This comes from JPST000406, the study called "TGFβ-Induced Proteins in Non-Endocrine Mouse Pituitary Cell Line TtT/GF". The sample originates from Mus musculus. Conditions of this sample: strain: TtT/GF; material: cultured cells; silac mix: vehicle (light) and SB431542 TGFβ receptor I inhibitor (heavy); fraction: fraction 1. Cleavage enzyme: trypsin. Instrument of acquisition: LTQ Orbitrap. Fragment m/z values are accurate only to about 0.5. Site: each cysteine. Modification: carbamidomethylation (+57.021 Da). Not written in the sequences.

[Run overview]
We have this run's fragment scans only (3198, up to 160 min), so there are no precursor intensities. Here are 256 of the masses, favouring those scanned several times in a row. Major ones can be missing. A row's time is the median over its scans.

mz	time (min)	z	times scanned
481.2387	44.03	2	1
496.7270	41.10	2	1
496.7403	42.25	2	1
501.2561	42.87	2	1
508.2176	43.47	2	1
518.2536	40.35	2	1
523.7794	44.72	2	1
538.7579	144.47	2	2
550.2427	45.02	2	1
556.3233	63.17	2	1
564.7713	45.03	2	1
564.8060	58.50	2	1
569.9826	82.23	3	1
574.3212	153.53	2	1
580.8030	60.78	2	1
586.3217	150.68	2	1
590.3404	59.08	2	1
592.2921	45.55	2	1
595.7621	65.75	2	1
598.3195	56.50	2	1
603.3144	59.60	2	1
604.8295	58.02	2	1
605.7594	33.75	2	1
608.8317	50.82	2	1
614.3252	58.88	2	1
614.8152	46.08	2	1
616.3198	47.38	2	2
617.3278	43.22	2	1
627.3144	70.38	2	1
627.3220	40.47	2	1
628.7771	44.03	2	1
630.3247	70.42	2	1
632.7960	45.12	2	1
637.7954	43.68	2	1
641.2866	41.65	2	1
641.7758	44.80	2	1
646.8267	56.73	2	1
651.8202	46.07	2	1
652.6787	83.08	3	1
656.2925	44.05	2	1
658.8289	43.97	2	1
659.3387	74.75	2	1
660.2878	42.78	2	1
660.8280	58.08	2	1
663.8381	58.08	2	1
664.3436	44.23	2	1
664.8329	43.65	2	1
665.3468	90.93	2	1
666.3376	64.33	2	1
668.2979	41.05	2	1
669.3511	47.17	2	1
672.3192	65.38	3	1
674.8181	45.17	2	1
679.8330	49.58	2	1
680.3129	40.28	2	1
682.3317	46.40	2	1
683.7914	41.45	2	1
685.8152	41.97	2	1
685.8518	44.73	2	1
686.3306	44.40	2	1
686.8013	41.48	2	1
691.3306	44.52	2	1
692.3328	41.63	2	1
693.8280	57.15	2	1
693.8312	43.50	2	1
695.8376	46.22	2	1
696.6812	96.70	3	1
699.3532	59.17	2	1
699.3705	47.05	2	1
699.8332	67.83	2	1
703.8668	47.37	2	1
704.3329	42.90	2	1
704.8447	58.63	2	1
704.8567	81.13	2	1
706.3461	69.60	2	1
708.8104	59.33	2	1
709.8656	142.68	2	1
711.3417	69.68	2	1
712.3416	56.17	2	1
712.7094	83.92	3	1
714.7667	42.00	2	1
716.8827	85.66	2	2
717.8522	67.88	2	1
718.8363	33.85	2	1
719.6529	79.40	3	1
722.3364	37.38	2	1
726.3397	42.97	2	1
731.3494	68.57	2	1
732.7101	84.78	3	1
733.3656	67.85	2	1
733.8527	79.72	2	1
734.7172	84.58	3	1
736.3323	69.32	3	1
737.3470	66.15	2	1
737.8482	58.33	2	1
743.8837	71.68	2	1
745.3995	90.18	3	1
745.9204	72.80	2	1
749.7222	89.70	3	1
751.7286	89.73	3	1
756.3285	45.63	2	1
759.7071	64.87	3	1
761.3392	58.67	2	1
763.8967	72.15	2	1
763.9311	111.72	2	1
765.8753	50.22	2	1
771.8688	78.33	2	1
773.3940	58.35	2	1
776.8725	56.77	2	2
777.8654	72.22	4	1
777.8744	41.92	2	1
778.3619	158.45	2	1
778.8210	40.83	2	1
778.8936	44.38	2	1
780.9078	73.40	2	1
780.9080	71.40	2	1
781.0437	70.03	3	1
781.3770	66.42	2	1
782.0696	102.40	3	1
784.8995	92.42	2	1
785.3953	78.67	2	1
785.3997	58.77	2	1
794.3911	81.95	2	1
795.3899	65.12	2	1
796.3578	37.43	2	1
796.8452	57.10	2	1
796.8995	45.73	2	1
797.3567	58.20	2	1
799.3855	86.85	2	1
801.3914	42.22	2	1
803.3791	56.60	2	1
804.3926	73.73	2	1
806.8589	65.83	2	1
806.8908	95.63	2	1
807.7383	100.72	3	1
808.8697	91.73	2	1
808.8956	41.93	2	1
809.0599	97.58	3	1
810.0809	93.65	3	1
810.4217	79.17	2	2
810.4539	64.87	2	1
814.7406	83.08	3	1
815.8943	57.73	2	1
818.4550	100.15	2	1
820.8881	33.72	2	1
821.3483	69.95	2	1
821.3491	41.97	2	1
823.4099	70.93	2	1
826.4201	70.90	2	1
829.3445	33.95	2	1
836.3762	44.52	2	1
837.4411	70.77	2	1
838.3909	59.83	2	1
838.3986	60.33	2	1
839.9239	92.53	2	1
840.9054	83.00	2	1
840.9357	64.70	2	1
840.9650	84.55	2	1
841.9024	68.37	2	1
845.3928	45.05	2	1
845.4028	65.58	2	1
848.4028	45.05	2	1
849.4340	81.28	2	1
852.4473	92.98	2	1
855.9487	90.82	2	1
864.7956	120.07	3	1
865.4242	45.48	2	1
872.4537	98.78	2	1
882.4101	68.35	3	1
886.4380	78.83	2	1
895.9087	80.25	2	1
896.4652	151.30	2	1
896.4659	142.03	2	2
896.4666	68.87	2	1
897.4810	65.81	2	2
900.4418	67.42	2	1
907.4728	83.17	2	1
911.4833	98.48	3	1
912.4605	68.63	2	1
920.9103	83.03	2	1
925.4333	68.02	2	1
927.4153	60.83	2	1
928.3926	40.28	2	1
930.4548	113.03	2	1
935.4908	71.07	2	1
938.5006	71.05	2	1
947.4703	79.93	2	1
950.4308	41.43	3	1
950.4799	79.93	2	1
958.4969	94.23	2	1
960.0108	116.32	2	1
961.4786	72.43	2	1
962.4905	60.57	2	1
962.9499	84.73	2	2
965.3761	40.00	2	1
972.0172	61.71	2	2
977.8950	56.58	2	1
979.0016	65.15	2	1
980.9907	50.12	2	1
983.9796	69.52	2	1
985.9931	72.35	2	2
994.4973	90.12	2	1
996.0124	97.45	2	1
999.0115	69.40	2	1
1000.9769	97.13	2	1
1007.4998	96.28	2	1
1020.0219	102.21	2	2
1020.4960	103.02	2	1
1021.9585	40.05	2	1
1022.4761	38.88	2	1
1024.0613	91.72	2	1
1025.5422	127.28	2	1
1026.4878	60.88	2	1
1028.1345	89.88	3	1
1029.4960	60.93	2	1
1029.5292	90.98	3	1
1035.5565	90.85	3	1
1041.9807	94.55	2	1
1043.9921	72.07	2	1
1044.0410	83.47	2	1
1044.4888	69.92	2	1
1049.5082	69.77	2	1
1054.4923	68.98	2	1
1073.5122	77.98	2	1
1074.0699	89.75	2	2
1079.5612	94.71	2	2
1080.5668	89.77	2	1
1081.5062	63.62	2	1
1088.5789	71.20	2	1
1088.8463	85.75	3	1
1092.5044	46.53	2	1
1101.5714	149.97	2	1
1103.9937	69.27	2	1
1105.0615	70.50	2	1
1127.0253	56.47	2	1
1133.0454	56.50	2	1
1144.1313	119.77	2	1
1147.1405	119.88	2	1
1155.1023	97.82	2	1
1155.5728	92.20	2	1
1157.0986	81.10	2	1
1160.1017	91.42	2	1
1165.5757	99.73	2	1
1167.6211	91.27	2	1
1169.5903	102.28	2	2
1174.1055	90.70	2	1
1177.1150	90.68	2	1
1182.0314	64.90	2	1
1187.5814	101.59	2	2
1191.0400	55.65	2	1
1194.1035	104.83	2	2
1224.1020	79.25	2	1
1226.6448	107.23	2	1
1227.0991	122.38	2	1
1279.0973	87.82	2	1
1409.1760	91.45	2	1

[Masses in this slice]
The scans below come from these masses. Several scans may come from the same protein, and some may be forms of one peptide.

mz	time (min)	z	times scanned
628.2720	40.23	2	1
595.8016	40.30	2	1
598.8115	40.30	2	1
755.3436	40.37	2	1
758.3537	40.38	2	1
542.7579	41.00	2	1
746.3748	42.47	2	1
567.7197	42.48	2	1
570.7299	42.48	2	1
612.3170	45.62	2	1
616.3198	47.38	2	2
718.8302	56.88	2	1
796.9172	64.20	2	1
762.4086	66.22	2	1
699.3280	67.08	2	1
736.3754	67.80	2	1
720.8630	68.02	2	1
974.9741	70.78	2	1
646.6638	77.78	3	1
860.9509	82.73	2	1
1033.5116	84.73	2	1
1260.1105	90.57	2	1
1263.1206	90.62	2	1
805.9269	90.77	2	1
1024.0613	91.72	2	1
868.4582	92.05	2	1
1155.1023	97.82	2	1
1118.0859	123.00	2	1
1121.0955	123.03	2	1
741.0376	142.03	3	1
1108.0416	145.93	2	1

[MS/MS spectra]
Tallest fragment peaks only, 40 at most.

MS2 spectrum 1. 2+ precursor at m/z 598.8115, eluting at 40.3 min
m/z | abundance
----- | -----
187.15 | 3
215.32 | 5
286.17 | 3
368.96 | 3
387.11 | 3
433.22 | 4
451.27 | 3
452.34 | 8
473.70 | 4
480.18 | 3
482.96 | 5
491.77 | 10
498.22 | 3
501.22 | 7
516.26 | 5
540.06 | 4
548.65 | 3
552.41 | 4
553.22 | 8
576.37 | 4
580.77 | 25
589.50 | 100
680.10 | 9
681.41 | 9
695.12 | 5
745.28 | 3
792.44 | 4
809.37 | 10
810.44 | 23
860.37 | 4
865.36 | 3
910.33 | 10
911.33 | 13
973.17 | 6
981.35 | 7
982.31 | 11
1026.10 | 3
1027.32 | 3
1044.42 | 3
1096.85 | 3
Proposed peptides: {"VDATEQTDLAK(+6)": "very strong, 99%"}
From: Protein disulfide-isomerase A4 (Pdia4, P08003)
Peaks accounted for: 187.15 is a2; 286.17 is b3; 387.11 is b4; 452.34 is y4; 491.77 is y9 2+; 498.22 is b5-H2O; 516.26 is b5; 553.22 is y5; 589.50 is parent-H2O 2+; 681.41 is y6; 745.28 is b7; 792.44 is y7-H2O; 810.44 is y7; 860.37 is b8; 911.33 is y8; 982.31 is y9; 1027.32 is b10-NH3; 1044.42 is b10

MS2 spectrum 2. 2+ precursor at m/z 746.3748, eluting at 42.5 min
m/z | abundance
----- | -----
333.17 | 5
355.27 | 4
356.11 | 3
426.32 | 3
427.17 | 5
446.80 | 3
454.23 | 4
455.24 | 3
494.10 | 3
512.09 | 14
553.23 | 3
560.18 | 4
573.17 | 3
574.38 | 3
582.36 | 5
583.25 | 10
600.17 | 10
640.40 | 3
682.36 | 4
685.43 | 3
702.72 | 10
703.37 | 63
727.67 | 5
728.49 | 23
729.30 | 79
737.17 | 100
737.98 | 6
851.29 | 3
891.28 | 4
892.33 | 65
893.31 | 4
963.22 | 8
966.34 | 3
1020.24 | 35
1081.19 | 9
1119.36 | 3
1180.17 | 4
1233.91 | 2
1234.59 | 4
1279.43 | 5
Proposed peptides: {"QEDVGAPLEQSGQK(+6)": "very strong, 99%"}
From: Epidermal growth factor receptor kinase substrate 8-like protein 2 (Eps8l2, Q99K30)
Peaks accounted for: 446.80 is y8 2+; 454.23 is b4-H2O; 512.09 is b5-NH3; 553.23 is y5; 560.18 is y11 2+; 583.25 is b6-NH3; 600.17 is b6; 737.17 is parent-H2O 2+; 892.33 is y8; 893.31 is y8 iso1; 1020.24 is y10; 1119.36 is y11; 1234.59 is y12

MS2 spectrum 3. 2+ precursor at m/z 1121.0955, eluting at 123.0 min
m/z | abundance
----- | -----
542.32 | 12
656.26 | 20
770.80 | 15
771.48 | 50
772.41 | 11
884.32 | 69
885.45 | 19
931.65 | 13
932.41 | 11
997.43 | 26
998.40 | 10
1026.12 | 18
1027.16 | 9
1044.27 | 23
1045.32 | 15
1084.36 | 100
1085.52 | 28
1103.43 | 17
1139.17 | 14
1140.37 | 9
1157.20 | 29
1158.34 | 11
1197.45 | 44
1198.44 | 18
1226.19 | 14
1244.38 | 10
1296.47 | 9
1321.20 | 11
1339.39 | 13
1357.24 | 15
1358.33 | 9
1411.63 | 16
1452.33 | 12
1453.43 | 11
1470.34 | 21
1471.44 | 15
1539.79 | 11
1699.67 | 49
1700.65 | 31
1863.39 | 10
Proposed peptides: {"ELEAVCQDVLSLLDNYLIK(+6)": "very strong, 99%"}
From: 14-3-3 protein gamma (Ywhag, P61982)
Peaks accounted for: 542.32 is y4; 656.26 is y5; 770.80 is y13 2+; 771.48 is y6; 772.41 is y6 iso1; 884.32 is y7; 885.45 is y7 iso1; 997.43 is y8; 998.40 is y8 iso1; 1044.27 is b9; 1045.32 is b9 iso1; 1084.36 is y9; 1085.52 is y9 iso1; 1197.45 is y10; 1198.44 is y10 iso1; 1244.38 is b11; 1296.47 is y11; 1339.39 is b12-H2O; 1411.63 is y12; 1539.79 is y13; 1699.67 is y14; 1700.65 is y14 iso1

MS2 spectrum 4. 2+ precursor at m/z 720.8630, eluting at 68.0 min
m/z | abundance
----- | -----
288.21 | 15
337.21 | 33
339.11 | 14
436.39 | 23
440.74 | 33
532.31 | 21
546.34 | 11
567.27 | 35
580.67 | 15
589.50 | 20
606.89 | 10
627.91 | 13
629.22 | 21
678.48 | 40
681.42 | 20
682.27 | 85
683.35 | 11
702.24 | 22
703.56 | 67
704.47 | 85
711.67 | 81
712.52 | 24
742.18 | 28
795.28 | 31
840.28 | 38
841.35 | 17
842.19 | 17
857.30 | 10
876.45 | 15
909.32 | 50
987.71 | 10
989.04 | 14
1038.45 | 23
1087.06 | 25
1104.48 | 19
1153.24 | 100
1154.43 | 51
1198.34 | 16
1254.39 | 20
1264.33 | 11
Proposed peptides: {"WTDENIDMVALK(+6)": "very strong, 99%"}
From: Cytoplasmic dynein 1 heavy chain 1 (Dync1h1, Q9JHU4)
Peaks accounted for: 288.21 is b2; 337.21 is y3; 436.39 is y4; 532.31 is b4; 567.27 is y5; 627.91 is y11 2+ or b5-H2O; 629.22 is b5-NH3; 682.27 is y6; 683.35 is y6 iso1; 711.67 is parent-H2O 2+; 742.18 is b6-NH3; 795.28 is y7; 857.30 is b7-NH3; 909.32 is y8; 1038.45 is y9; 1104.48 is b9; 1153.24 is y10; 1154.43 is y10 iso1; 1254.39 is y11

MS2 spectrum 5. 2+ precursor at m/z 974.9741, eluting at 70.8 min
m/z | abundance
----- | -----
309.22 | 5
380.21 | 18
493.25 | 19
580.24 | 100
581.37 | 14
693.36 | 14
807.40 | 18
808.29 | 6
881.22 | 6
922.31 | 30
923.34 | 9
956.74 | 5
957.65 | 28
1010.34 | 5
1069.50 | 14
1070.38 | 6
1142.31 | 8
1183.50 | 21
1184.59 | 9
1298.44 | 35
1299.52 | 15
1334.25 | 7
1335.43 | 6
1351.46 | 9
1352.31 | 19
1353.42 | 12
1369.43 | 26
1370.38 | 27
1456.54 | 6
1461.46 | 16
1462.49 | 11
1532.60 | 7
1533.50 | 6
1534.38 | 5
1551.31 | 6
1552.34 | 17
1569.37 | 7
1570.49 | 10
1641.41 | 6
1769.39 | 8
Proposed peptides: {"TSIDAYDNFDNISLAQR(+6)": "very strong, 99%"}
From: Clathrin heavy chain 1 (Cltc, Q68FD5)
Peaks accounted for: 309.22 is y2; 380.21 is y3; 493.25 is y4; 580.24 is y5; 581.37 is y5 iso1; 693.36 is y6; 807.40 is y7; 808.29 is y7 iso1; 881.22 is y15 2+; 922.31 is y8; 923.34 is y8 iso1; 1010.34 is b9-NH3; 1069.50 is y9; 1070.38 is y9 iso1; 1142.31 is b10; 1183.50 is y10; 1184.59 is y10 iso1; 1298.44 is y11; 1299.52 is y11 iso1; 1351.46 is b12-H2O; 1352.31 is b12-NH3; 1353.42 is b12-NH3 iso1; 1369.43 is b12; 1370.38 is b12 iso1; 1456.54 is b13; 1461.46 is y12; 1462.49 is y12 iso1; 1532.60 is y13; 1533.50 is y13 iso1

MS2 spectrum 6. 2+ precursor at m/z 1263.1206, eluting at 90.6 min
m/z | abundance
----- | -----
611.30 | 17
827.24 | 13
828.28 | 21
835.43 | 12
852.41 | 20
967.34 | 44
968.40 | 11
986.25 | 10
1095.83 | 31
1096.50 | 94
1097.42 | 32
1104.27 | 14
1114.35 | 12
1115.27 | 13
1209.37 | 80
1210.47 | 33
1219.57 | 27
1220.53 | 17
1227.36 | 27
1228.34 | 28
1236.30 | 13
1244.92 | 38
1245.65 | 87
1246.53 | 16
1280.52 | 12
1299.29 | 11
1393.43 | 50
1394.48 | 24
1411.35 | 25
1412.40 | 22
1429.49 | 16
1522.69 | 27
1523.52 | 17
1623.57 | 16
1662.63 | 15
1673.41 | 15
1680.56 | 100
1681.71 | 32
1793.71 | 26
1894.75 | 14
Proposed peptides: {"WNTDNTLGTEIAIEDQICQGLK(+6)": "very strong, 99%"}
From: Non-selective voltage-gated ion channel VDAC2 (Vdac2, Q60930)
Peaks accounted for: 611.30 is y5; 827.24 is b7-H2O; 828.28 is b7-NH3; 835.43 is y7-NH3; 852.41 is y7; 967.34 is y8; 968.40 is y8 iso1; 986.25 is b9-NH3; 1096.50 is y9; 1097.42 is y9 iso1; 1104.27 is a10; 1114.35 is b10-H2O; 1115.27 is b10-NH3; 1209.37 is y10; 1210.47 is y10 iso1; 1227.36 is b11-H2O; 1228.34 is b11-NH3; 1245.65 is b11; 1246.53 is b11 iso1; 1280.52 is y11; 1393.43 is y12; 1394.48 is y12 iso1; 1411.35 is b13-H2O; 1412.40 is b13-H2O iso1; 1429.49 is b13; 1522.69 is y13; 1523.52 is y13 iso1; 1623.57 is y14; 1662.63 is y15-H2O; 1673.41 is b15; 1680.56 is y15; 1681.71 is y15 iso1; 1793.71 is y16; 1894.75 is y17

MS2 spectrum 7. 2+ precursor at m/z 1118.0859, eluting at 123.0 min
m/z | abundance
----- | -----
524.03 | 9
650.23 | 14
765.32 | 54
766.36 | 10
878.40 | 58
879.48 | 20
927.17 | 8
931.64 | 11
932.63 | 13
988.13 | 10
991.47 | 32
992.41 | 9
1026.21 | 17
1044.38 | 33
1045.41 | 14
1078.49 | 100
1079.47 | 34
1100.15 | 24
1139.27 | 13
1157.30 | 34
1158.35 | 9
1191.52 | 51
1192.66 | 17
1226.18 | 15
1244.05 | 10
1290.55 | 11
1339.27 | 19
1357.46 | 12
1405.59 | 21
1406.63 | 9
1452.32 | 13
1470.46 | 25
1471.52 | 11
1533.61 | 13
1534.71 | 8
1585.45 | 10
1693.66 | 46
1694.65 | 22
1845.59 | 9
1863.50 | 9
Relative to scan 3, the neutral mass is about 6.02 Da lighter. Shared peaks include that scan's b9. Moved by the same mass: scan 3's y5 to 650.23, y6 to 765.32, y7 to 878.40, y8 to 991.47, y9 to 1078.49.
Proposed peptides: {"ELEAVCQDVLSLLDNYLIK": "very strong, 99%"}
From: 14-3-3 protein gamma (Ywhag, P61982)
Peaks accounted for: 524.03 is b5-H2O; 650.23 is y5; 765.32 is y6; 766.36 is y6 iso1; 878.40 is y7; 879.48 is y7 iso1; 927.17 is b8-H2O; 932.63 is y16 2+; 991.47 is y8; 992.41 is y8 iso1; 1026.21 is b9-H2O; 1044.38 is b9; 1045.41 is b9 iso1; 1078.49 is y9; 1079.47 is y9 iso1; 1139.27 is b10-H2O; 1157.30 is b10; 1158.35 is b10 iso1; 1191.52 is y10; 1192.66 is y10 iso1; 1290.55 is y11; 1357.46 is b12; 1405.59 is y12; 1406.63 is y12 iso1; 1470.46 is b13; 1471.52 is b13 iso1; 1533.61 is y13; 1534.71 is y13 iso1; 1585.45 is b14; 1693.66 is y14; 1694.65 is y14 iso1

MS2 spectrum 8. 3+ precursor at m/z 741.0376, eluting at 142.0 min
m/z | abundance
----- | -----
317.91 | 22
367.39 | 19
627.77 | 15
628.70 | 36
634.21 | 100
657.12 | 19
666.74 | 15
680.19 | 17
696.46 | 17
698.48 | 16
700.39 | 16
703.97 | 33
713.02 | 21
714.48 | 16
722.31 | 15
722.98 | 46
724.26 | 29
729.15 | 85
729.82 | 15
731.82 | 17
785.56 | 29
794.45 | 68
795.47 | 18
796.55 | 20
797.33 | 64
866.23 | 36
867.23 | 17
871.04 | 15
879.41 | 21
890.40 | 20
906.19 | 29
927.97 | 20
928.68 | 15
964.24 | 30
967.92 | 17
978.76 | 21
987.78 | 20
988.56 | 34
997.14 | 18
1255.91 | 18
Proposed peptides: {"DLYANTVLSGGTTMYPGIADR(+6)": "weak, 45%", "DLYANTVLSGGTTMYPGLADR(+6)": "weak, 45%"}
The I/L forms fit the peaks equally well.
From: Actin, cytoplasmic 2 (Actg1, P63260) (or a close relative)
Peaks accounted for, taking the likeliest candidate: 317.91 is y6 2+; 367.39 is y3; 634.21 is y6; 666.74 is y13 2+; 703.97 is b14-H2O 2+; 713.02 is b14 2+; 722.98 is y14 2+; 785.56 is b15-H2O 2+; 794.45 is b15 2+; 797.33 is y7; 890.40 is b8; 927.97 is b18 2+; 997.14 is y19 2+

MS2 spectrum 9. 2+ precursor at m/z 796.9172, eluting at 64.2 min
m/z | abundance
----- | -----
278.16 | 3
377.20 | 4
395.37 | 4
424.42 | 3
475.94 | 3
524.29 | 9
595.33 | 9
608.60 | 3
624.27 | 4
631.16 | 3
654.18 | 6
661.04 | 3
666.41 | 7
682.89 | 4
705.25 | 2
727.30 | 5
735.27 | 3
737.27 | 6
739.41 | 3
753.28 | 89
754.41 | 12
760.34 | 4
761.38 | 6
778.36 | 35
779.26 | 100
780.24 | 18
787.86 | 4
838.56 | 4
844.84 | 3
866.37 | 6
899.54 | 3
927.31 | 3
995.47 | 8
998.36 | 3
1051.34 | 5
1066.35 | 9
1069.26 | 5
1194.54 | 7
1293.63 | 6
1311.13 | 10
Proposed peptides: {"EAVVQAEEAAAEITR(+6)": "very strong, 99%"}
From: Nucleolar protein 56 (Nop56, Q9D6Z1)
Peaks accounted for: 377.20 is y3-H2O; 395.37 is y3; 524.29 is y4; 595.33 is y5; 666.41 is y6; 727.30 is b7; 737.27 is y7; 787.86 is parent-H2O 2+; 866.37 is y8; 927.31 is b9; 995.47 is y9; 998.36 is b10; 1066.35 is y10; 1194.54 is y11

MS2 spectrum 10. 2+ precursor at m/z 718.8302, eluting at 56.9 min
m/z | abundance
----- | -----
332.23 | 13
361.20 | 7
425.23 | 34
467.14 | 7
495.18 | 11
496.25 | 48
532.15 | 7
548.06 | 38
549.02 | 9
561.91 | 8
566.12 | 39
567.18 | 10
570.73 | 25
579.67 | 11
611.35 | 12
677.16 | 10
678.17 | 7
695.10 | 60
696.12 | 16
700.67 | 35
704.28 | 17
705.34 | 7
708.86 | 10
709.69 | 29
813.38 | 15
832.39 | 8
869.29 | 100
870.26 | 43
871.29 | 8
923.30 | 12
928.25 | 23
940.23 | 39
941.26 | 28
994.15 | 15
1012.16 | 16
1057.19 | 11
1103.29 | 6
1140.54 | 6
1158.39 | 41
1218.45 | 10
Proposed peptides: {"FMTEDTTDAPFR(+6)": "very strong, 99%"}
From: Leukocyte elastase inhibitor A (Serpinb1a, Q9D154)
Peaks accounted for: 425.23 is y3; 496.25 is y4; 570.73 is y10-H2O 2+; 579.67 is y10 2+; 611.35 is y5; 709.69 is parent-H2O 2+; 813.38 is y7; 923.30 is b8-H2O; 928.25 is y8; 994.15 is b9-H2O; 1012.16 is b9; 1057.19 is y9; 1140.54 is y10-H2O; 1158.39 is y10

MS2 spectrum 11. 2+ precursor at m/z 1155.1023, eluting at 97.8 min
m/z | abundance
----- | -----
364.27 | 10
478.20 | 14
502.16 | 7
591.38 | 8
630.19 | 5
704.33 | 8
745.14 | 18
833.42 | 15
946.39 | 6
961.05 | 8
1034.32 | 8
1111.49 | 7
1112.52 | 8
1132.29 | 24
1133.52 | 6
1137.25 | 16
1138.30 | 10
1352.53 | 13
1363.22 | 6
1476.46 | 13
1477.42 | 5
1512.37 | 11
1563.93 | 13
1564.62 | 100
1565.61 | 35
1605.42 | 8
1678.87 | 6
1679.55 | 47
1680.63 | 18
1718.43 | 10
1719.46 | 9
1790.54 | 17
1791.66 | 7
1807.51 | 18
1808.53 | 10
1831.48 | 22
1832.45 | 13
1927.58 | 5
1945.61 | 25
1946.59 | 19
Proposed peptides: {"GLAFIQDPDGYWIEILNPNK(+6)": "very strong, 99%"}
From: Lactoylglutathione lyase (Glo1, Q9CPU0)
Peaks accounted for: 364.27 is y3; 478.20 is y4; 502.16 is b5; 591.38 is y5; 630.19 is b6; 704.33 is y6; 745.14 is b7; 833.42 is y7; 946.39 is y8; 961.05 is y16 2+; 1034.32 is y17 2+; 1132.29 is y9; 1352.53 is y11; 1363.22 is b12; 1476.46 is b13; 1477.42 is b13 iso1; 1564.62 is y13; 1565.61 is y13 iso1; 1605.42 is b14; 1679.55 is y14; 1680.63 is y14 iso1; 1718.43 is b15; 1719.46 is b15 iso1; 1790.54 is y15-NH3; 1791.66 is y15-NH3 iso1; 1807.51 is y15; 1808.53 is y15 iso1; 1831.48 is b16; 1832.45 is b16 iso1; 1927.58 is b17-H2O; 1945.61 is b17; 1946.59 is b17 iso1

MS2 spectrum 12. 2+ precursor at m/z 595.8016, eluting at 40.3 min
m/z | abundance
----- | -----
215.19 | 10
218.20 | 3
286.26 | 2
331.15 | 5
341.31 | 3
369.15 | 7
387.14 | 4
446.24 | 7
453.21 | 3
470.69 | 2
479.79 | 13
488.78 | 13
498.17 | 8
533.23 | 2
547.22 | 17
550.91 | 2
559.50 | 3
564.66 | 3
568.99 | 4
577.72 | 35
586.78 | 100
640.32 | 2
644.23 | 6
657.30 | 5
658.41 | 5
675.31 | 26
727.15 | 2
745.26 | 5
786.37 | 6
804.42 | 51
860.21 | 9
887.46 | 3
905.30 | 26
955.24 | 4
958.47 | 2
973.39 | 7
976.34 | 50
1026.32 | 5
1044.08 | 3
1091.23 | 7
Relative to scan 1, the neutral mass is about 6.02 Da lighter. Recurring here: scan 1's b4, b7 and b8. Moved by the same mass: scan 1's y4 to 446.24, y5 to 547.22, y6 to 675.31, y7 to 804.42, y8 to 905.30.
Proposed peptides: {"VDATEQTDLAK": "very strong, 99%"}
From: Protein disulfide-isomerase A4 (Pdia4, P08003)
Peaks accounted for: 215.19 is b2; 218.20 is y2; 331.15 is y3; 369.15 is b4-H2O; 387.14 is b4; 446.24 is y4; 453.21 is y8 2+; 479.79 is y9-H2O 2+; 488.78 is y9 2+; 498.17 is b5-H2O; 547.22 is y5; 586.78 is parent-H2O 2+; 644.23 is b6; 657.30 is y6-H2O; 675.31 is y6; 745.26 is b7; 786.37 is y7-H2O; 804.42 is y7; 860.21 is b8; 887.46 is y8-H2O; 905.30 is y8; 958.47 is y9-H2O; 973.39 is b9; 976.34 is y9; 1026.32 is b10-H2O

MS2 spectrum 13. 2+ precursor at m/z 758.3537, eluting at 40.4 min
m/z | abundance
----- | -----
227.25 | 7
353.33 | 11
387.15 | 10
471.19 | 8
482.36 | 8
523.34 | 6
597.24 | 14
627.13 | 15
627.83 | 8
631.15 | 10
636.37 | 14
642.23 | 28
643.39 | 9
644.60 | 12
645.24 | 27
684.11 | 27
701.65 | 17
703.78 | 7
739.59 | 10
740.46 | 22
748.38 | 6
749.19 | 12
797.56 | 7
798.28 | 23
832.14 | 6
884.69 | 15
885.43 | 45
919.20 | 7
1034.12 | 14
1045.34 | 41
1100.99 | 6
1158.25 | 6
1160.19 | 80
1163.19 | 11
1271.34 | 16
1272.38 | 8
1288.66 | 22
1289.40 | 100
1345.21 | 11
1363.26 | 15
Proposed peptides: {"IIEDCSNSDETVK(+6)": "very strong, 99%"}
From: Ubiquitin carboxyl-terminal hydrolase 9X (Usp9x, P70398)
Peaks accounted for: 227.25 is b2; 353.33 is y3; 471.19 is b4; 482.36 is y4; 523.34 is y9 2+; 597.24 is y5; 631.15 is b5; 636.37 is y11-H2O 2+; 645.24 is y11 2+; 684.11 is y6; 701.65 is y12 2+; 749.19 is parent-H2O 2+; 798.28 is y7; 832.14 is b7; 885.43 is y8; 919.20 is b8; 1034.12 is b9; 1045.34 is y9; 1160.19 is y10; 1163.19 is b10; 1271.34 is y11-H2O; 1289.40 is y11; 1363.26 is b12

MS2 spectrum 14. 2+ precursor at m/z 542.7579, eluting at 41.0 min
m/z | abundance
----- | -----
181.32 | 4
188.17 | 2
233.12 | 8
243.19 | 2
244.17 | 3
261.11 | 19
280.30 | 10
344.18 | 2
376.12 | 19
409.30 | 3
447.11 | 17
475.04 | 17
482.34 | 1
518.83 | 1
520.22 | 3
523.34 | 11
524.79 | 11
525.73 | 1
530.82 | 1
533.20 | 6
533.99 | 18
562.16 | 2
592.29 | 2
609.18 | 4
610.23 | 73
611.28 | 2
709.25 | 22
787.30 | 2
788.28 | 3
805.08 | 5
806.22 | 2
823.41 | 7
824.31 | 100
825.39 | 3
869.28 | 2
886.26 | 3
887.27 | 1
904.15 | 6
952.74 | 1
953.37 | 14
Proposed peptides: {"MEDVSNEVR(+6)": "very strong, 99%"}
From: Versican core protein (Vcan, E9PYH0)
Peaks accounted for: 233.12 is a2; 243.19 is b2-H2O; 261.11 is b2; 280.30 is y2; 376.12 is b3; 409.30 is y3; 447.11 is a4; 475.04 is b4; 523.34 is y4; 533.99 is parent-H2O 2+; 562.16 is b5; 610.23 is y5; 611.28 is y5 iso1; 709.25 is y6; 788.28 is b7-NH3; 805.08 is b7; 824.31 is y7; 825.39 is y7 iso1; 886.26 is b8-H2O; 904.15 is b8; 953.37 is y8

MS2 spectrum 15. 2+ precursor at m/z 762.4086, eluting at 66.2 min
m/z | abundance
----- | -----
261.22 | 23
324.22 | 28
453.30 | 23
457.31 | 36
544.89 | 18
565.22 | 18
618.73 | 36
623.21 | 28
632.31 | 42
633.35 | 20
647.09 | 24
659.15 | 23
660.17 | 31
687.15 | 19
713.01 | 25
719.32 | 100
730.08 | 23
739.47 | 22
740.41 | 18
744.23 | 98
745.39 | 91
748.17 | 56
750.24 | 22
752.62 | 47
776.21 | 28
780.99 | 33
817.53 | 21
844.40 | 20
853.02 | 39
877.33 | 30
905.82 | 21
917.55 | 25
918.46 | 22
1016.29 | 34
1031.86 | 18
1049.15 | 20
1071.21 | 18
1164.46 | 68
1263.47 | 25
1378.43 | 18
Proposed peptides: {"FIVDGDTPLIENGK(+6)": "very strong, 99%"}
From: Unconventional myosin-Id (Myo1d, Q5SYD0)
Peaks accounted for: 261.22 is b2; 324.22 is y3; 453.30 is y4; 623.21 is y12-H2O 2+; 632.31 is y12 2+; 647.09 is b6; 730.08 is b7-H2O; 748.17 is b7; 776.21 is y7; 877.33 is y8; 1049.15 is y10; 1071.21 is b10; 1164.46 is y11; 1263.47 is y12

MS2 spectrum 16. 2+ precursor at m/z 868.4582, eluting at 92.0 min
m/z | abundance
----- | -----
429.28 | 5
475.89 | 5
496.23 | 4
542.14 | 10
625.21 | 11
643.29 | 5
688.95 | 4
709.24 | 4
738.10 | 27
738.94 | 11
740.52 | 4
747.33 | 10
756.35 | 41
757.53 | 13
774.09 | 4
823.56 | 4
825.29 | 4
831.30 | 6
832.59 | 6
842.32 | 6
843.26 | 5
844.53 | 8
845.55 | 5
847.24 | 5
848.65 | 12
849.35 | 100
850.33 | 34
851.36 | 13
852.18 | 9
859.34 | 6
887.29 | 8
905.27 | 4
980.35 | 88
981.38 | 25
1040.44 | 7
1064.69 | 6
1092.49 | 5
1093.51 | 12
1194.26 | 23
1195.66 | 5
Proposed peptides: {"LEWLTLMPDAANLDK(+6)": "strong, 90%"}
From: Extended synaptotagmin-2 (Esyt2, Q3TZZ7)
Peaks accounted for: 542.14 is b4; 625.21 is b5-H2O; 643.29 is b5; 747.33 is y13 2+; 756.35 is b6; 757.53 is b6 iso1; 831.30 is y8-H2O; 849.35 is y8; 850.33 is y8 iso1; 887.29 is b7; 980.35 is y9; 981.38 is y9 iso1; 1093.51 is y10

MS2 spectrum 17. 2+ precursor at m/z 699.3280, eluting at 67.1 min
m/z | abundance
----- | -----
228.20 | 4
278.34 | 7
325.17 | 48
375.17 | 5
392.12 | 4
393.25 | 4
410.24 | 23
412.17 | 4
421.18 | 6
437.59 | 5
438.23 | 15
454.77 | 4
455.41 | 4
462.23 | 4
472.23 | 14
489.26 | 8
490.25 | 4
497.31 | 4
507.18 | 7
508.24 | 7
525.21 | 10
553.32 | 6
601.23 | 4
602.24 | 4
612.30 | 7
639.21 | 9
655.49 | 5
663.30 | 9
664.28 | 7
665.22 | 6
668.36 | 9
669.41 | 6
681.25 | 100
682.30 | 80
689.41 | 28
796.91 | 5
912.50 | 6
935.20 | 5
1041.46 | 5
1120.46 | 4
Proposed peptides: {"WGLEDEDFQPR(+6)": "strong, 90%"}
From: Endoplasmic reticulum protein SC65 (P3h4, Q8K2B0)
Peaks accounted for: 278.34 is y2; 553.32 is y4; 601.23 is b5; 668.36 is y5; 912.50 is y7; 1041.46 is y8; 1120.46 is b9

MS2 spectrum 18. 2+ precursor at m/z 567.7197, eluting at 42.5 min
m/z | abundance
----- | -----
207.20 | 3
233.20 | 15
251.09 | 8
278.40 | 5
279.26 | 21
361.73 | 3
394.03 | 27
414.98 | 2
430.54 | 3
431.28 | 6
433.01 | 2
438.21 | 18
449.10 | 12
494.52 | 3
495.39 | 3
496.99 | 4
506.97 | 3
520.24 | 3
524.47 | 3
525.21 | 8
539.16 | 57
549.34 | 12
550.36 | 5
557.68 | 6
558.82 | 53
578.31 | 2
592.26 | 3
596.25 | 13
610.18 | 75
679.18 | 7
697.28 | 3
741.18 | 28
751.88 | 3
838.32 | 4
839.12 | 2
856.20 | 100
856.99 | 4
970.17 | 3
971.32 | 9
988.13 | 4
Proposed peptides: {"YDDMATCMK": "very strong, 99%"}
From: 14-3-3 protein theta (Ywhaq, P68254)
Peaks accounted for: 251.09 is a2; 279.26 is b2; 394.03 is b3; 438.21 is y3; 506.97 is b4-H2O; 525.21 is b4; 539.16 is y4; 558.82 is parent-H2O 2+; 578.31 is b5-H2O; 592.26 is y5-H2O; 596.25 is b5; 610.18 is y5; 679.18 is b6-H2O; 697.28 is b6; 741.18 is y6; 838.32 is y7-H2O; 856.20 is y7; 970.17 is b8-H2O; 971.32 is y8; 988.13 is b8

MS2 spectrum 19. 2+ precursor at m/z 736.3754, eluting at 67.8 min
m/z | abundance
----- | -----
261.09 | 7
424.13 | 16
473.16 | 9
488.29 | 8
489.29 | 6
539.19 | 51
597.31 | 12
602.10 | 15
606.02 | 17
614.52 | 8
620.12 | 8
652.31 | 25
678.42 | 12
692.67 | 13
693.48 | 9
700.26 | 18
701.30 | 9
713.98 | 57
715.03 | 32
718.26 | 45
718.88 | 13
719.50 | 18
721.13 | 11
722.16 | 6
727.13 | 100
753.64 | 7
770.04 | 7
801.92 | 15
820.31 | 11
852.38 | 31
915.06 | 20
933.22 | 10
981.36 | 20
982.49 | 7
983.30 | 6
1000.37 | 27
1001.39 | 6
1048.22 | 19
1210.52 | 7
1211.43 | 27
Proposed peptides: {"FLTEELSLDQDR(+6)": "very strong, 99%"}
From: glutathione transferase (Gm20441, G3UYJ7)
Peaks accounted for: 261.09 is b2; 424.13 is y3; 473.16 is b4-H2O; 539.19 is y4; 597.31 is y10-H2O 2+; 602.10 is b5-H2O; 620.12 is b5; 652.31 is y5; 727.13 is parent-H2O 2+; 820.31 is b7; 852.38 is y7; 981.36 is y8; 982.49 is y8 iso1; 1211.43 is y10

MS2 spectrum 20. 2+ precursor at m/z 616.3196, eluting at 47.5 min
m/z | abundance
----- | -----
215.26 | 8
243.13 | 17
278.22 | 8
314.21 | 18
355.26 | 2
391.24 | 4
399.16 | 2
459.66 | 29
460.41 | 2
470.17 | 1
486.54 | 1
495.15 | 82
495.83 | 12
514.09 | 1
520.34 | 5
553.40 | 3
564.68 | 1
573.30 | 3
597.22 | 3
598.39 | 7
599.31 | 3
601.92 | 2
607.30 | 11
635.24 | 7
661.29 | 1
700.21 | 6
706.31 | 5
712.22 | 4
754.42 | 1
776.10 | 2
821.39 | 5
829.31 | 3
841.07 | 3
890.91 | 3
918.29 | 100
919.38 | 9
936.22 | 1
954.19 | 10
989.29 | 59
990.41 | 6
Proposed peptides: {"LEAPDADELPR(+6)": "very strong, 99%"}
From: Aconitate hydratase, mitochondrial (Aco2, Q99KI0)
Peaks accounted for: 215.26 is a2; 243.13 is b2; 278.22 is y2; 314.21 is b3; 391.24 is y3; 459.66 is y8 2+; 495.15 is y9 2+; 520.34 is y4; 597.22 is b6; 607.30 is parent-H2O 2+; 635.24 is y5; 706.31 is y6; 712.22 is b7; 821.39 is y7; 918.29 is y8; 919.38 is y8 iso1; 954.19 is b9; 989.29 is y9; 990.41 is y9 iso1

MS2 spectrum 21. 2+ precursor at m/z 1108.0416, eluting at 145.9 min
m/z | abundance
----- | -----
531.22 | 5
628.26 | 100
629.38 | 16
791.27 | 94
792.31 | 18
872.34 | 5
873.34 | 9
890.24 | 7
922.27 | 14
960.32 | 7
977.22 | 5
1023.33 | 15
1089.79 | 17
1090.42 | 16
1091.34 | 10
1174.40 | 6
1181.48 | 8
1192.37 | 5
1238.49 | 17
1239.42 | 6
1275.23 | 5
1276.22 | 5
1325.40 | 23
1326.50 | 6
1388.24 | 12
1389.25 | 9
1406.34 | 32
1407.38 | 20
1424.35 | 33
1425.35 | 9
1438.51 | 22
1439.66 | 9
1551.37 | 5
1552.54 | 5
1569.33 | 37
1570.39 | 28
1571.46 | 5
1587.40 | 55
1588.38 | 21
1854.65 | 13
Proposed peptides: {"DLYANTVLSGGTTMYPGIADR": "weak, 50%", "DLYANTVLSGGTTMYPGLADR": "weak, 50%"}
The I/L forms fit the peaks equally well.
From: Actin, cytoplasmic 2 (Actg1, P63260) (or a close relative)
Peaks accounted for, taking the likeliest candidate: 531.22 is y5; 628.26 is y6; 629.38 is y6 iso1; 791.27 is y7; 792.31 is y7 iso1; 872.34 is b8-H2O; 873.34 is b8-NH3; 890.24 is b8; 922.27 is y8; 960.32 is b9-NH3; 977.22 is b9; 1023.33 is y9; 1174.40 is b12-H2O; 1181.48 is y11; 1192.37 is b12; 1238.49 is y12; 1239.42 is y12 iso1; 1325.40 is y13; 1326.50 is y13 iso1; 1424.35 is b14; 1425.35 is b14 iso1; 1438.51 is y14; 1439.66 is y14 iso1; 1587.40 is b15; 1588.38 is b15 iso1; 1854.65 is b18

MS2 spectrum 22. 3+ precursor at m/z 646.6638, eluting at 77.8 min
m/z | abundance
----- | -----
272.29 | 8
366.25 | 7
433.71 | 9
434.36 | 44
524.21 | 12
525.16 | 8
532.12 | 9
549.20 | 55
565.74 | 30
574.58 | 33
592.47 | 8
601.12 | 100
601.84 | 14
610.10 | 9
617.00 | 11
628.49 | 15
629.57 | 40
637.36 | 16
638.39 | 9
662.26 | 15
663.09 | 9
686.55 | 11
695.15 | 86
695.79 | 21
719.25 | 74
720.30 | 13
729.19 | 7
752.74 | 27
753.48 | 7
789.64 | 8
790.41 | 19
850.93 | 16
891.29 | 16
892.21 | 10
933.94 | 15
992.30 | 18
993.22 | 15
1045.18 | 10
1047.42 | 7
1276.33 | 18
Proposed peptides: {"ACGDSTLTQITAGLDPVGR(+6)": "very strong, 99%"}
From: Guanine nucleotide-binding protein G(I)/G(S)/G(T) subunit beta-2 (Gnb2, P62880)
Peaks accounted for: 434.36 is y4; 524.21 is b10 2+; 532.12 is y5-NH3; 549.20 is y5; 565.74 is b11-H2O 2+; 574.58 is b11 2+; 601.12 is b12-H2O 2+; 610.10 is b12 2+; 629.57 is b13-H2O 2+; 662.26 is y6; 695.15 is b14 2+; 719.25 is y7; 720.30 is y7 iso1; 752.74 is b15 2+; 790.41 is y8; 850.93 is b17 2+; 891.29 is y9; 892.21 is y9 iso1; 933.94 is y18 2+; 1047.42 is b10; 1276.33 is b13

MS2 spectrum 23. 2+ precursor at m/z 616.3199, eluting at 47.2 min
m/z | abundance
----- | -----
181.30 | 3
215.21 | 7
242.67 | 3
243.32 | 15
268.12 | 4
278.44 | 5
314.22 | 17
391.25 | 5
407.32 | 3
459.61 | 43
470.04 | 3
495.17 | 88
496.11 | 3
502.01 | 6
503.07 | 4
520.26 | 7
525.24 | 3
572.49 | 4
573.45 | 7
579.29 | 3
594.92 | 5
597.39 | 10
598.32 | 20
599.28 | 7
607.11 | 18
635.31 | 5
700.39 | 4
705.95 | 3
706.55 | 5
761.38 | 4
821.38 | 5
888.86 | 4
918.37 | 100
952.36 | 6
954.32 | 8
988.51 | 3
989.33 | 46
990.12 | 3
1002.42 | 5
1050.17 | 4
The same precursor as scan 20 and at about the same time. Recurring here: scan 20's y4, y5, y6, y7, y8, y8 2+, y9 and y9 2+.
Proposed peptides: {"LEAPDADELPR(+6)": "very strong, 99%"}
From: Aconitate hydratase, mitochondrial (Aco2, Q99KI0)
Peaks accounted for: 181.30 is y1; 215.21 is a2; 243.32 is b2; 314.22 is b3; 391.25 is y3; 459.61 is y8 2+; 495.17 is y9 2+; 520.26 is y4; 579.29 is b6-H2O; 597.39 is b6; 607.11 is parent-H2O 2+; 635.31 is y5; 706.55 is y6; 821.38 is y7; 918.37 is y8; 954.32 is b9; 989.33 is y9

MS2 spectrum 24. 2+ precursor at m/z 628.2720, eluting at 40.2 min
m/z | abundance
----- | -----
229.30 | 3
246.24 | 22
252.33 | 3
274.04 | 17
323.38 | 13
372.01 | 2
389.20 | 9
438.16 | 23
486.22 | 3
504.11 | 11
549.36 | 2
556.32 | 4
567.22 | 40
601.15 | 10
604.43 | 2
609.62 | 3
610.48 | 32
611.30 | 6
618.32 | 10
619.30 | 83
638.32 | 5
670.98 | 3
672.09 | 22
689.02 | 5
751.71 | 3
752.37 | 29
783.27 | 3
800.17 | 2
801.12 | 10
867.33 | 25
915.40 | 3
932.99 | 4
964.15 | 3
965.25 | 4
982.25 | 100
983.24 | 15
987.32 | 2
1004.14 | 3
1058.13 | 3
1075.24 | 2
Proposed peptides: {"CLDDNAEDAAR(+6)": "very strong, 99%"}
From: Cytochrome c oxidase assembly factor 6 homolog (Coa6, Q8BGD8)
Peaks accounted for: 246.24 is a2; 252.33 is y2; 274.04 is b2; 323.38 is y3; 389.20 is b3; 438.16 is y4; 486.22 is b4-H2O; 504.11 is b4; 549.36 is y5-H2O; 567.22 is y5; 601.15 is b5-NH3; 618.32 is b5; 619.30 is parent-H2O 2+; 638.32 is y6; 672.09 is b6-NH3; 689.02 is b6; 752.37 is y7; 800.17 is b7-H2O; 801.12 is b7-NH3; 867.33 is y8; 915.40 is b8-H2O; 965.25 is y9-NH3; 982.25 is y9; 983.24 is y9 iso1; 987.32 is b9-NH3; 1004.14 is b9; 1075.24 is b10

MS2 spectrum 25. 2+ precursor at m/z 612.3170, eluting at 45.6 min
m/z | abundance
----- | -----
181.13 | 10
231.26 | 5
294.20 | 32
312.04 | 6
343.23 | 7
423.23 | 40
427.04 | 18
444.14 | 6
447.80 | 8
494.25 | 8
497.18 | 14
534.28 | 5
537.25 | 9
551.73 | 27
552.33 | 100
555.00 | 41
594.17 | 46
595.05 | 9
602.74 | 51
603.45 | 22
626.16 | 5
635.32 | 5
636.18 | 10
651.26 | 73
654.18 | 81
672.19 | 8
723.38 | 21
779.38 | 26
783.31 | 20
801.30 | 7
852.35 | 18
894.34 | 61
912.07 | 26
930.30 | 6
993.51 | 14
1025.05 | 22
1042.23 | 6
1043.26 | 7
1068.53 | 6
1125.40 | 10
Proposed peptides: {"ETVDQVEELR(+6)": "very strong, 99%"}
From: Cytoplasmic dynein 1 heavy chain 1 (Dync1h1, Q9JHU4)
Peaks accounted for: 181.13 is y1; 231.26 is b2; 294.20 is y2; 312.04 is b3-H2O; 423.23 is y3; 427.04 is b4-H2O; 447.80 is y7 2+; 497.18 is y8 2+; 534.28 is y4-H2O; 552.33 is y4; 603.45 is parent-H2O 2+; 651.26 is y5; 672.19 is b6; 779.38 is y6; 783.31 is b7-H2O; 801.30 is b7; 894.34 is y7; 930.30 is b8; 993.51 is y8

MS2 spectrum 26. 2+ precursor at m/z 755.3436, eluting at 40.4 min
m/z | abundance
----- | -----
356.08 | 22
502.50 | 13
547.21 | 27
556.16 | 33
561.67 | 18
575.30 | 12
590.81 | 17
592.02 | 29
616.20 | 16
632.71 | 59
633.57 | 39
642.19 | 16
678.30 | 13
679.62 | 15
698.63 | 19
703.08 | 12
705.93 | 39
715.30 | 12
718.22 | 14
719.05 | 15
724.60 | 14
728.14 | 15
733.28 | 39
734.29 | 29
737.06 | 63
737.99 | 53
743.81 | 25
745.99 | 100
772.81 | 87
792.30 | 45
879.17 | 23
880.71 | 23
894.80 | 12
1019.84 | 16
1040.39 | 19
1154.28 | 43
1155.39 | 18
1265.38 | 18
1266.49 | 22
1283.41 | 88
Against scan 13, this peptide measures about 6.02 Da lighter. Moved by the same mass: that scan's y6 to 678.30, y7 to 792.30, y8 to 879.17, y10 to 1154.28, y11 to 1283.41.
Proposed peptides: {"IIEDCSNSDETVK": "very strong, 99%"}
From: Ubiquitin carboxyl-terminal hydrolase 9X (Usp9x, P70398)
Peaks accounted for: 356.08 is b3; 642.19 is y11 2+; 678.30 is y6; 698.63 is y12 2+; 718.22 is b6; 745.99 is parent-H2O 2+; 792.30 is y7; 879.17 is y8; 1154.28 is y10; 1155.39 is y10 iso1; 1265.38 is y11-H2O; 1283.41 is y11

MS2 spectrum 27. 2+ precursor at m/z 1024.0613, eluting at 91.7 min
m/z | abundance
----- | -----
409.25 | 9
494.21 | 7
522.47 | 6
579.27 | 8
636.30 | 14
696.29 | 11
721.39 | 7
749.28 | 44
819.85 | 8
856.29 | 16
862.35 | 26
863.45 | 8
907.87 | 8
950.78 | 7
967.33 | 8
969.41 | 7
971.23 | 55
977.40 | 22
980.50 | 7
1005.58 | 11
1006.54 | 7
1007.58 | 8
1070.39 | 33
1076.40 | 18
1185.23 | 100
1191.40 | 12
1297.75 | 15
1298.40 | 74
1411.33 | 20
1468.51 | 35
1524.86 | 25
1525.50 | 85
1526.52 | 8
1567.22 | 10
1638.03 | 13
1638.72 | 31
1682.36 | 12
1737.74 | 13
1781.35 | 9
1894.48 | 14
Proposed peptides: {"LPVVIGGLLDVDCSEDVIK(+6)": "very strong, 99%"}
From: Clathrin heavy chain 1 (Cltc, Q68FD5)
Peaks accounted for: 409.25 is b4; 494.21 is a5; 579.27 is b6; 636.30 is b7; 696.29 is y6; 721.39 is a8; 749.28 is b8; 819.85 is y15 2+; 856.29 is y7; 862.35 is b9; 863.45 is b9 iso1; 967.33 is y18 2+; 971.23 is y8; 977.40 is b10; 1070.39 is y9; 1076.40 is b11; 1185.23 is y10; 1191.40 is b12; 1298.40 is y11; 1411.33 is y12; 1468.51 is y13; 1525.50 is y14; 1526.52 is y14 iso1; 1638.72 is y15; 1682.36 is b16; 1737.74 is y16

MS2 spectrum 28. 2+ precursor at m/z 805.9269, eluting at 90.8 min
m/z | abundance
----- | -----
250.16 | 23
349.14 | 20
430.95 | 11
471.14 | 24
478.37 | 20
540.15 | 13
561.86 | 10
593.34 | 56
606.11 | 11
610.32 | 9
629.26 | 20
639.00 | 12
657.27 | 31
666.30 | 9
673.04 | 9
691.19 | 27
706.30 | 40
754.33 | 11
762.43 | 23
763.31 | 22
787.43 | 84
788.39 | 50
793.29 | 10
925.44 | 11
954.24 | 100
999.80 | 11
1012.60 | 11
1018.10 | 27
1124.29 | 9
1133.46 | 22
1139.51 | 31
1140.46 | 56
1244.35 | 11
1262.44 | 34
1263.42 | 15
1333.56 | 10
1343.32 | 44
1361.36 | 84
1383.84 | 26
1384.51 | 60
Proposed peptides: {"LLDEWFTLDEVPK(+6)": "very strong, 99%"}
From: Extended synaptotagmin-2 (Esyt2, Q3TZZ7)
Peaks accounted for: 250.16 is y2; 349.14 is y3; 471.14 is b4; 478.37 is y4; 561.86 is y9-H2O 2+; 593.34 is y5; 629.26 is a5; 657.27 is b5; 706.30 is y6; 954.24 is y8; 1133.46 is b9; 1140.46 is y9; 1244.35 is b10-H2O; 1262.44 is b10; 1263.42 is b10 iso1; 1333.56 is a11; 1361.36 is b11; 1384.51 is y11

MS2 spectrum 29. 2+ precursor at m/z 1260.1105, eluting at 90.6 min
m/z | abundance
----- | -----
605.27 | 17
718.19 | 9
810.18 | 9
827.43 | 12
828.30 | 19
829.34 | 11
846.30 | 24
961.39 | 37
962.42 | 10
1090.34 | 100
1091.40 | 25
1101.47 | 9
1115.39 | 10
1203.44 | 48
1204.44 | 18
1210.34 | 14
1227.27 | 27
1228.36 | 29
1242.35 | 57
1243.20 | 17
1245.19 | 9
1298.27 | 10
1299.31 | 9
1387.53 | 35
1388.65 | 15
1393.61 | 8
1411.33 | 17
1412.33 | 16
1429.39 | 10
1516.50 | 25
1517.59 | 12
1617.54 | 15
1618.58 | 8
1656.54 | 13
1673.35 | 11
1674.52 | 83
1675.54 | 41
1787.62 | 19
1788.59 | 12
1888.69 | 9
Relative to scan 6, the neutral mass is about 6.02 Da lighter. The peaks in common include scan 6's b11, b13 and b15. Shifted by that mass: scan 6's y5 to 605.27, y7 to 846.30, y8 to 961.39, y9 to 1090.34, y10 to 1203.44.
Proposed peptides: {"WNTDNTLGTEIAIEDQICQGLK": "very strong, 99%"}
From: Non-selective voltage-gated ion channel VDAC2 (Vdac2, Q60930)
Peaks accounted for: 605.27 is y5; 718.19 is y6; 828.30 is y7-H2O or b7-NH3; 846.30 is y7; 961.39 is y8; 962.42 is y8 iso1; 1090.34 is y9; 1091.40 is y9 iso1; 1115.39 is b10-NH3; 1203.44 is y10; 1204.44 is y10 iso1; 1227.27 is b11-H2O; 1228.36 is b11-NH3; 1245.19 is b11; 1387.53 is y12; 1388.65 is y12 iso1; 1429.39 is b13; 1516.50 is y13; 1517.59 is y13 iso1; 1617.54 is y14; 1618.58 is y14 iso1; 1656.54 is b15-NH3 or y15-H2O; 1673.35 is b15; 1674.52 is y15; 1675.54 is y15 iso1; 1787.62 is y16; 1788.59 is y16 iso1; 1888.69 is y17

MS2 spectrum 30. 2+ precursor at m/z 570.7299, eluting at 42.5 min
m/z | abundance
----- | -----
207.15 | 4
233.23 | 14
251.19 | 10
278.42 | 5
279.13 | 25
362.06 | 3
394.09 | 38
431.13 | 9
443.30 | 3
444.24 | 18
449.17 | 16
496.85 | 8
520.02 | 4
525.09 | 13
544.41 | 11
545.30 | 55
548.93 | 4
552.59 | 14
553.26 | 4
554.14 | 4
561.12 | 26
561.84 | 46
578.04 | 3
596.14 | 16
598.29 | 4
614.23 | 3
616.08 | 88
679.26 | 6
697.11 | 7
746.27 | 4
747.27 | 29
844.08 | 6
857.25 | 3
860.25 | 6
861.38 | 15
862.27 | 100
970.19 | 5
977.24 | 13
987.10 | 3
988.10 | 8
Against scan 18, the neutral mass is about 6.02 Da heavier. Recurring here: scan 18's b2, b3, b4, b5, b6 and b8. Shifted by that mass: scan 18's y3 to 444.24, y4 to 545.30, y5 to 616.08, y6 to 747.27, y7 to 862.27.
Proposed peptides: {"YDDMATCMK(+6)": "very strong, 99%"}
From: 14-3-3 protein theta (Ywhaq, P68254)
Peaks accounted for: 251.19 is a2; 279.13 is b2; 394.09 is b3; 444.24 is y3; 525.09 is b4; 545.30 is y4; 561.84 is parent-H2O 2+; 578.04 is b5-H2O; 596.14 is b5; 598.29 is y5-H2O; 616.08 is y5; 679.26 is b6-H2O; 697.11 is b6; 747.27 is y6; 857.25 is b7; 862.27 is y7; 970.19 is b8-H2O; 977.24 is y8; 988.10 is b8

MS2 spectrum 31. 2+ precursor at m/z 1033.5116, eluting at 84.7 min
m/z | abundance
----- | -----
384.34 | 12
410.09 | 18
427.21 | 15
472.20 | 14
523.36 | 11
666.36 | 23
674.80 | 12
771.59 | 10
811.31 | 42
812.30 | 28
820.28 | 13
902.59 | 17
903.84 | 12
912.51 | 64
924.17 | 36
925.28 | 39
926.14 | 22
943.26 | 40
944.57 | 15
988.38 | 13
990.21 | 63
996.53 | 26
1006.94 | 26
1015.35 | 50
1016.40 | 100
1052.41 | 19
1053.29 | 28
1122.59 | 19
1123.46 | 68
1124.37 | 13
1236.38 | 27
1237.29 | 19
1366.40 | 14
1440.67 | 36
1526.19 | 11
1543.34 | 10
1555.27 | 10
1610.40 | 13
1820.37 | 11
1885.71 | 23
Proposed peptides: {"EIGPNDGFLAQLCQLNDR(+6)": "very strong, 99%"}
From: Dual specificity protein phosphatase 3 (Dusp3, Q9D7X3)
Peaks accounted for: 410.09 is y3; 523.36 is y4; 811.31 is y6; 912.51 is y16 2+; 924.17 is y7; 925.28 is b9-H2O; 926.14 is b9-H2O iso1; 943.26 is b9; 1052.41 is y8; 1123.46 is y9; 1124.37 is y9 iso1; 1440.67 is y12; 1885.71 is b17

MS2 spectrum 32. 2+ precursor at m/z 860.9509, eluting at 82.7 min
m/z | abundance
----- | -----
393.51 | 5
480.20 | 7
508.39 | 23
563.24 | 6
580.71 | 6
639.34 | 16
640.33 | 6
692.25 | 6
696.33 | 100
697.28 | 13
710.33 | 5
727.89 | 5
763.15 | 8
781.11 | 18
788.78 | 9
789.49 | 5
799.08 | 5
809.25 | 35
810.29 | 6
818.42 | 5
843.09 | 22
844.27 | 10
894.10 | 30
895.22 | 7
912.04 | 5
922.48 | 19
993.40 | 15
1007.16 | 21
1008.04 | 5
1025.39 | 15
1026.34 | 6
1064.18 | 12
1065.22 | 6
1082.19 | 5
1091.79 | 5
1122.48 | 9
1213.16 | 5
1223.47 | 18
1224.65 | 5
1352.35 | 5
Proposed peptides: {"EPAAETEALLGMDLVR(+6)": "very strong, 99%"}
From: Secernin-1 (Scrn1, Q9CZC8)
Peaks accounted for: 480.20 is b5-H2O; 508.39 is y4; 639.34 is y5; 640.33 is y5 iso1; 696.33 is y6; 697.28 is y6 iso1; 710.33 is b7-H2O; 781.11 is b8-H2O; 799.08 is b8; 809.25 is y7; 810.29 is y7 iso1; 922.48 is y8; 993.40 is y9; 1025.39 is b10; 1026.34 is b10 iso1; 1122.48 is y10; 1223.47 is y11; 1224.65 is y11 iso1

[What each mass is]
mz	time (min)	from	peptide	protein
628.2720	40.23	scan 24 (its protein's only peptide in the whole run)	CLDDNAEDAAR(+6)	Coa6 (rests on one peptide)
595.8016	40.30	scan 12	VDATEQTDLAK	Pdia4
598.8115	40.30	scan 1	VDATEQTDLAK(+6)	Pdia4
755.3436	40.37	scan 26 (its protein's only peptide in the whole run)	IIEDCSNSDETVK	Usp9x (rests on one peptide)
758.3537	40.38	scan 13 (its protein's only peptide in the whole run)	IIEDCSNSDETVK(+6)	Usp9x (rests on one peptide)
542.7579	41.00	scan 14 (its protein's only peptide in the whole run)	MEDVSNEVR(+6)	Vcan (rests on one peptide)
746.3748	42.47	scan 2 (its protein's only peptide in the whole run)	QEDVGAPLEQSGQK(+6)	Eps8l2 (rests on one peptide)
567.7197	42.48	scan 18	YDDMATCMK	Ywhaq
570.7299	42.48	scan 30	YDDMATCMK(+6)	Ywhaq
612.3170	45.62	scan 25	ETVDQVEELR(+6)	Dync1h1
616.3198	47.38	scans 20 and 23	LEAPDADELPR(+6)	Aco2
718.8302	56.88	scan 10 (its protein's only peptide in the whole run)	FMTEDTTDAPFR(+6)	Serpinb1a (rests on one peptide)
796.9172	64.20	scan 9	EAVVQAEEAAAEITR(+6)	Nop56
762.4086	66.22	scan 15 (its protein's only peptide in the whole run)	FIVDGDTPLIENGK(+6)	Myo1d (rests on one peptide)
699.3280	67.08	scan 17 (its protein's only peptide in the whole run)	WGLEDEDFQPR(+6)	P3h4 (rests on one peptide)
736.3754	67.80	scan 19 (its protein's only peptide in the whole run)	FLTEELSLDQDR(+6)	glutathione transferase (G3UYJ7) (rests on one peptide)
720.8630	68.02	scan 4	WTDENIDMVALK(+6)	Dync1h1
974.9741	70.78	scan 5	TSIDAYDNFDNISLAQR(+6)	Cltc
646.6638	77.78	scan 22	ACGDSTLTQITAGLDPVGR(+6)	Gnb2
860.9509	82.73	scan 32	EPAAETEALLGMDLVR(+6)	Scrn1
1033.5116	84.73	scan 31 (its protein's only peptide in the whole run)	EIGPNDGFLAQLCQLNDR(+6)	Dusp3 (rests on one peptide)
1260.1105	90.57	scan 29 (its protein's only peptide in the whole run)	WNTDNTLGTEIAIEDQICQGLK	Vdac2 (rests on one peptide)
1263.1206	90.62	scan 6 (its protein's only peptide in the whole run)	WNTDNTLGTEIAIEDQICQGLK(+6)	Vdac2 (rests on one peptide)
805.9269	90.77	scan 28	LLDEWFTLDEVPK(+6)	Esyt2
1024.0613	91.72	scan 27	LPVVIGGLLDVDCSEDVIK(+6)	Cltc
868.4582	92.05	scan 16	LEWLTLMPDAANLDK(+6)	Esyt2
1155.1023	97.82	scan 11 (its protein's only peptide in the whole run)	GLAFIQDPDGYWIEILNPNK(+6)	Glo1 (rests on one peptide)
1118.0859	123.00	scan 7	ELEAVCQDVLSLLDNYLIK	Ywhag
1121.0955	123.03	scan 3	ELEAVCQDVLSLLDNYLIK(+6)	Ywhag
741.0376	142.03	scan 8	DLYANTVLSGGTTMYPGIADR(+6) (I or L uncertain)	Actg1 (or a close relative)
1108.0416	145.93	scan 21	DLYANTVLSGGTTMYPGIADR (I or L uncertain)	Actg1 (or a close relative)

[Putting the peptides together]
- Scans 4 and 25: 2 peptides of Cytoplasmic dynein 1 heavy chain 1 (Dync1h1, Q9JHU4). These scans cover residues 2843-2854 and 3208-3217 of its 4644 residues.
- Scans 5 and 27: 2 peptides of Clathrin heavy chain 1 (Cltc, Q68FD5). These scans cover residues 812-830 and 1482-1498 of its 1675 residues.
- Scans 16 and 28: 2 peptides of Extended synaptotagmin-2 (Esyt2, Q3TZZ7). These scans cover residues 408-420 and 427-441 of its 845 residues.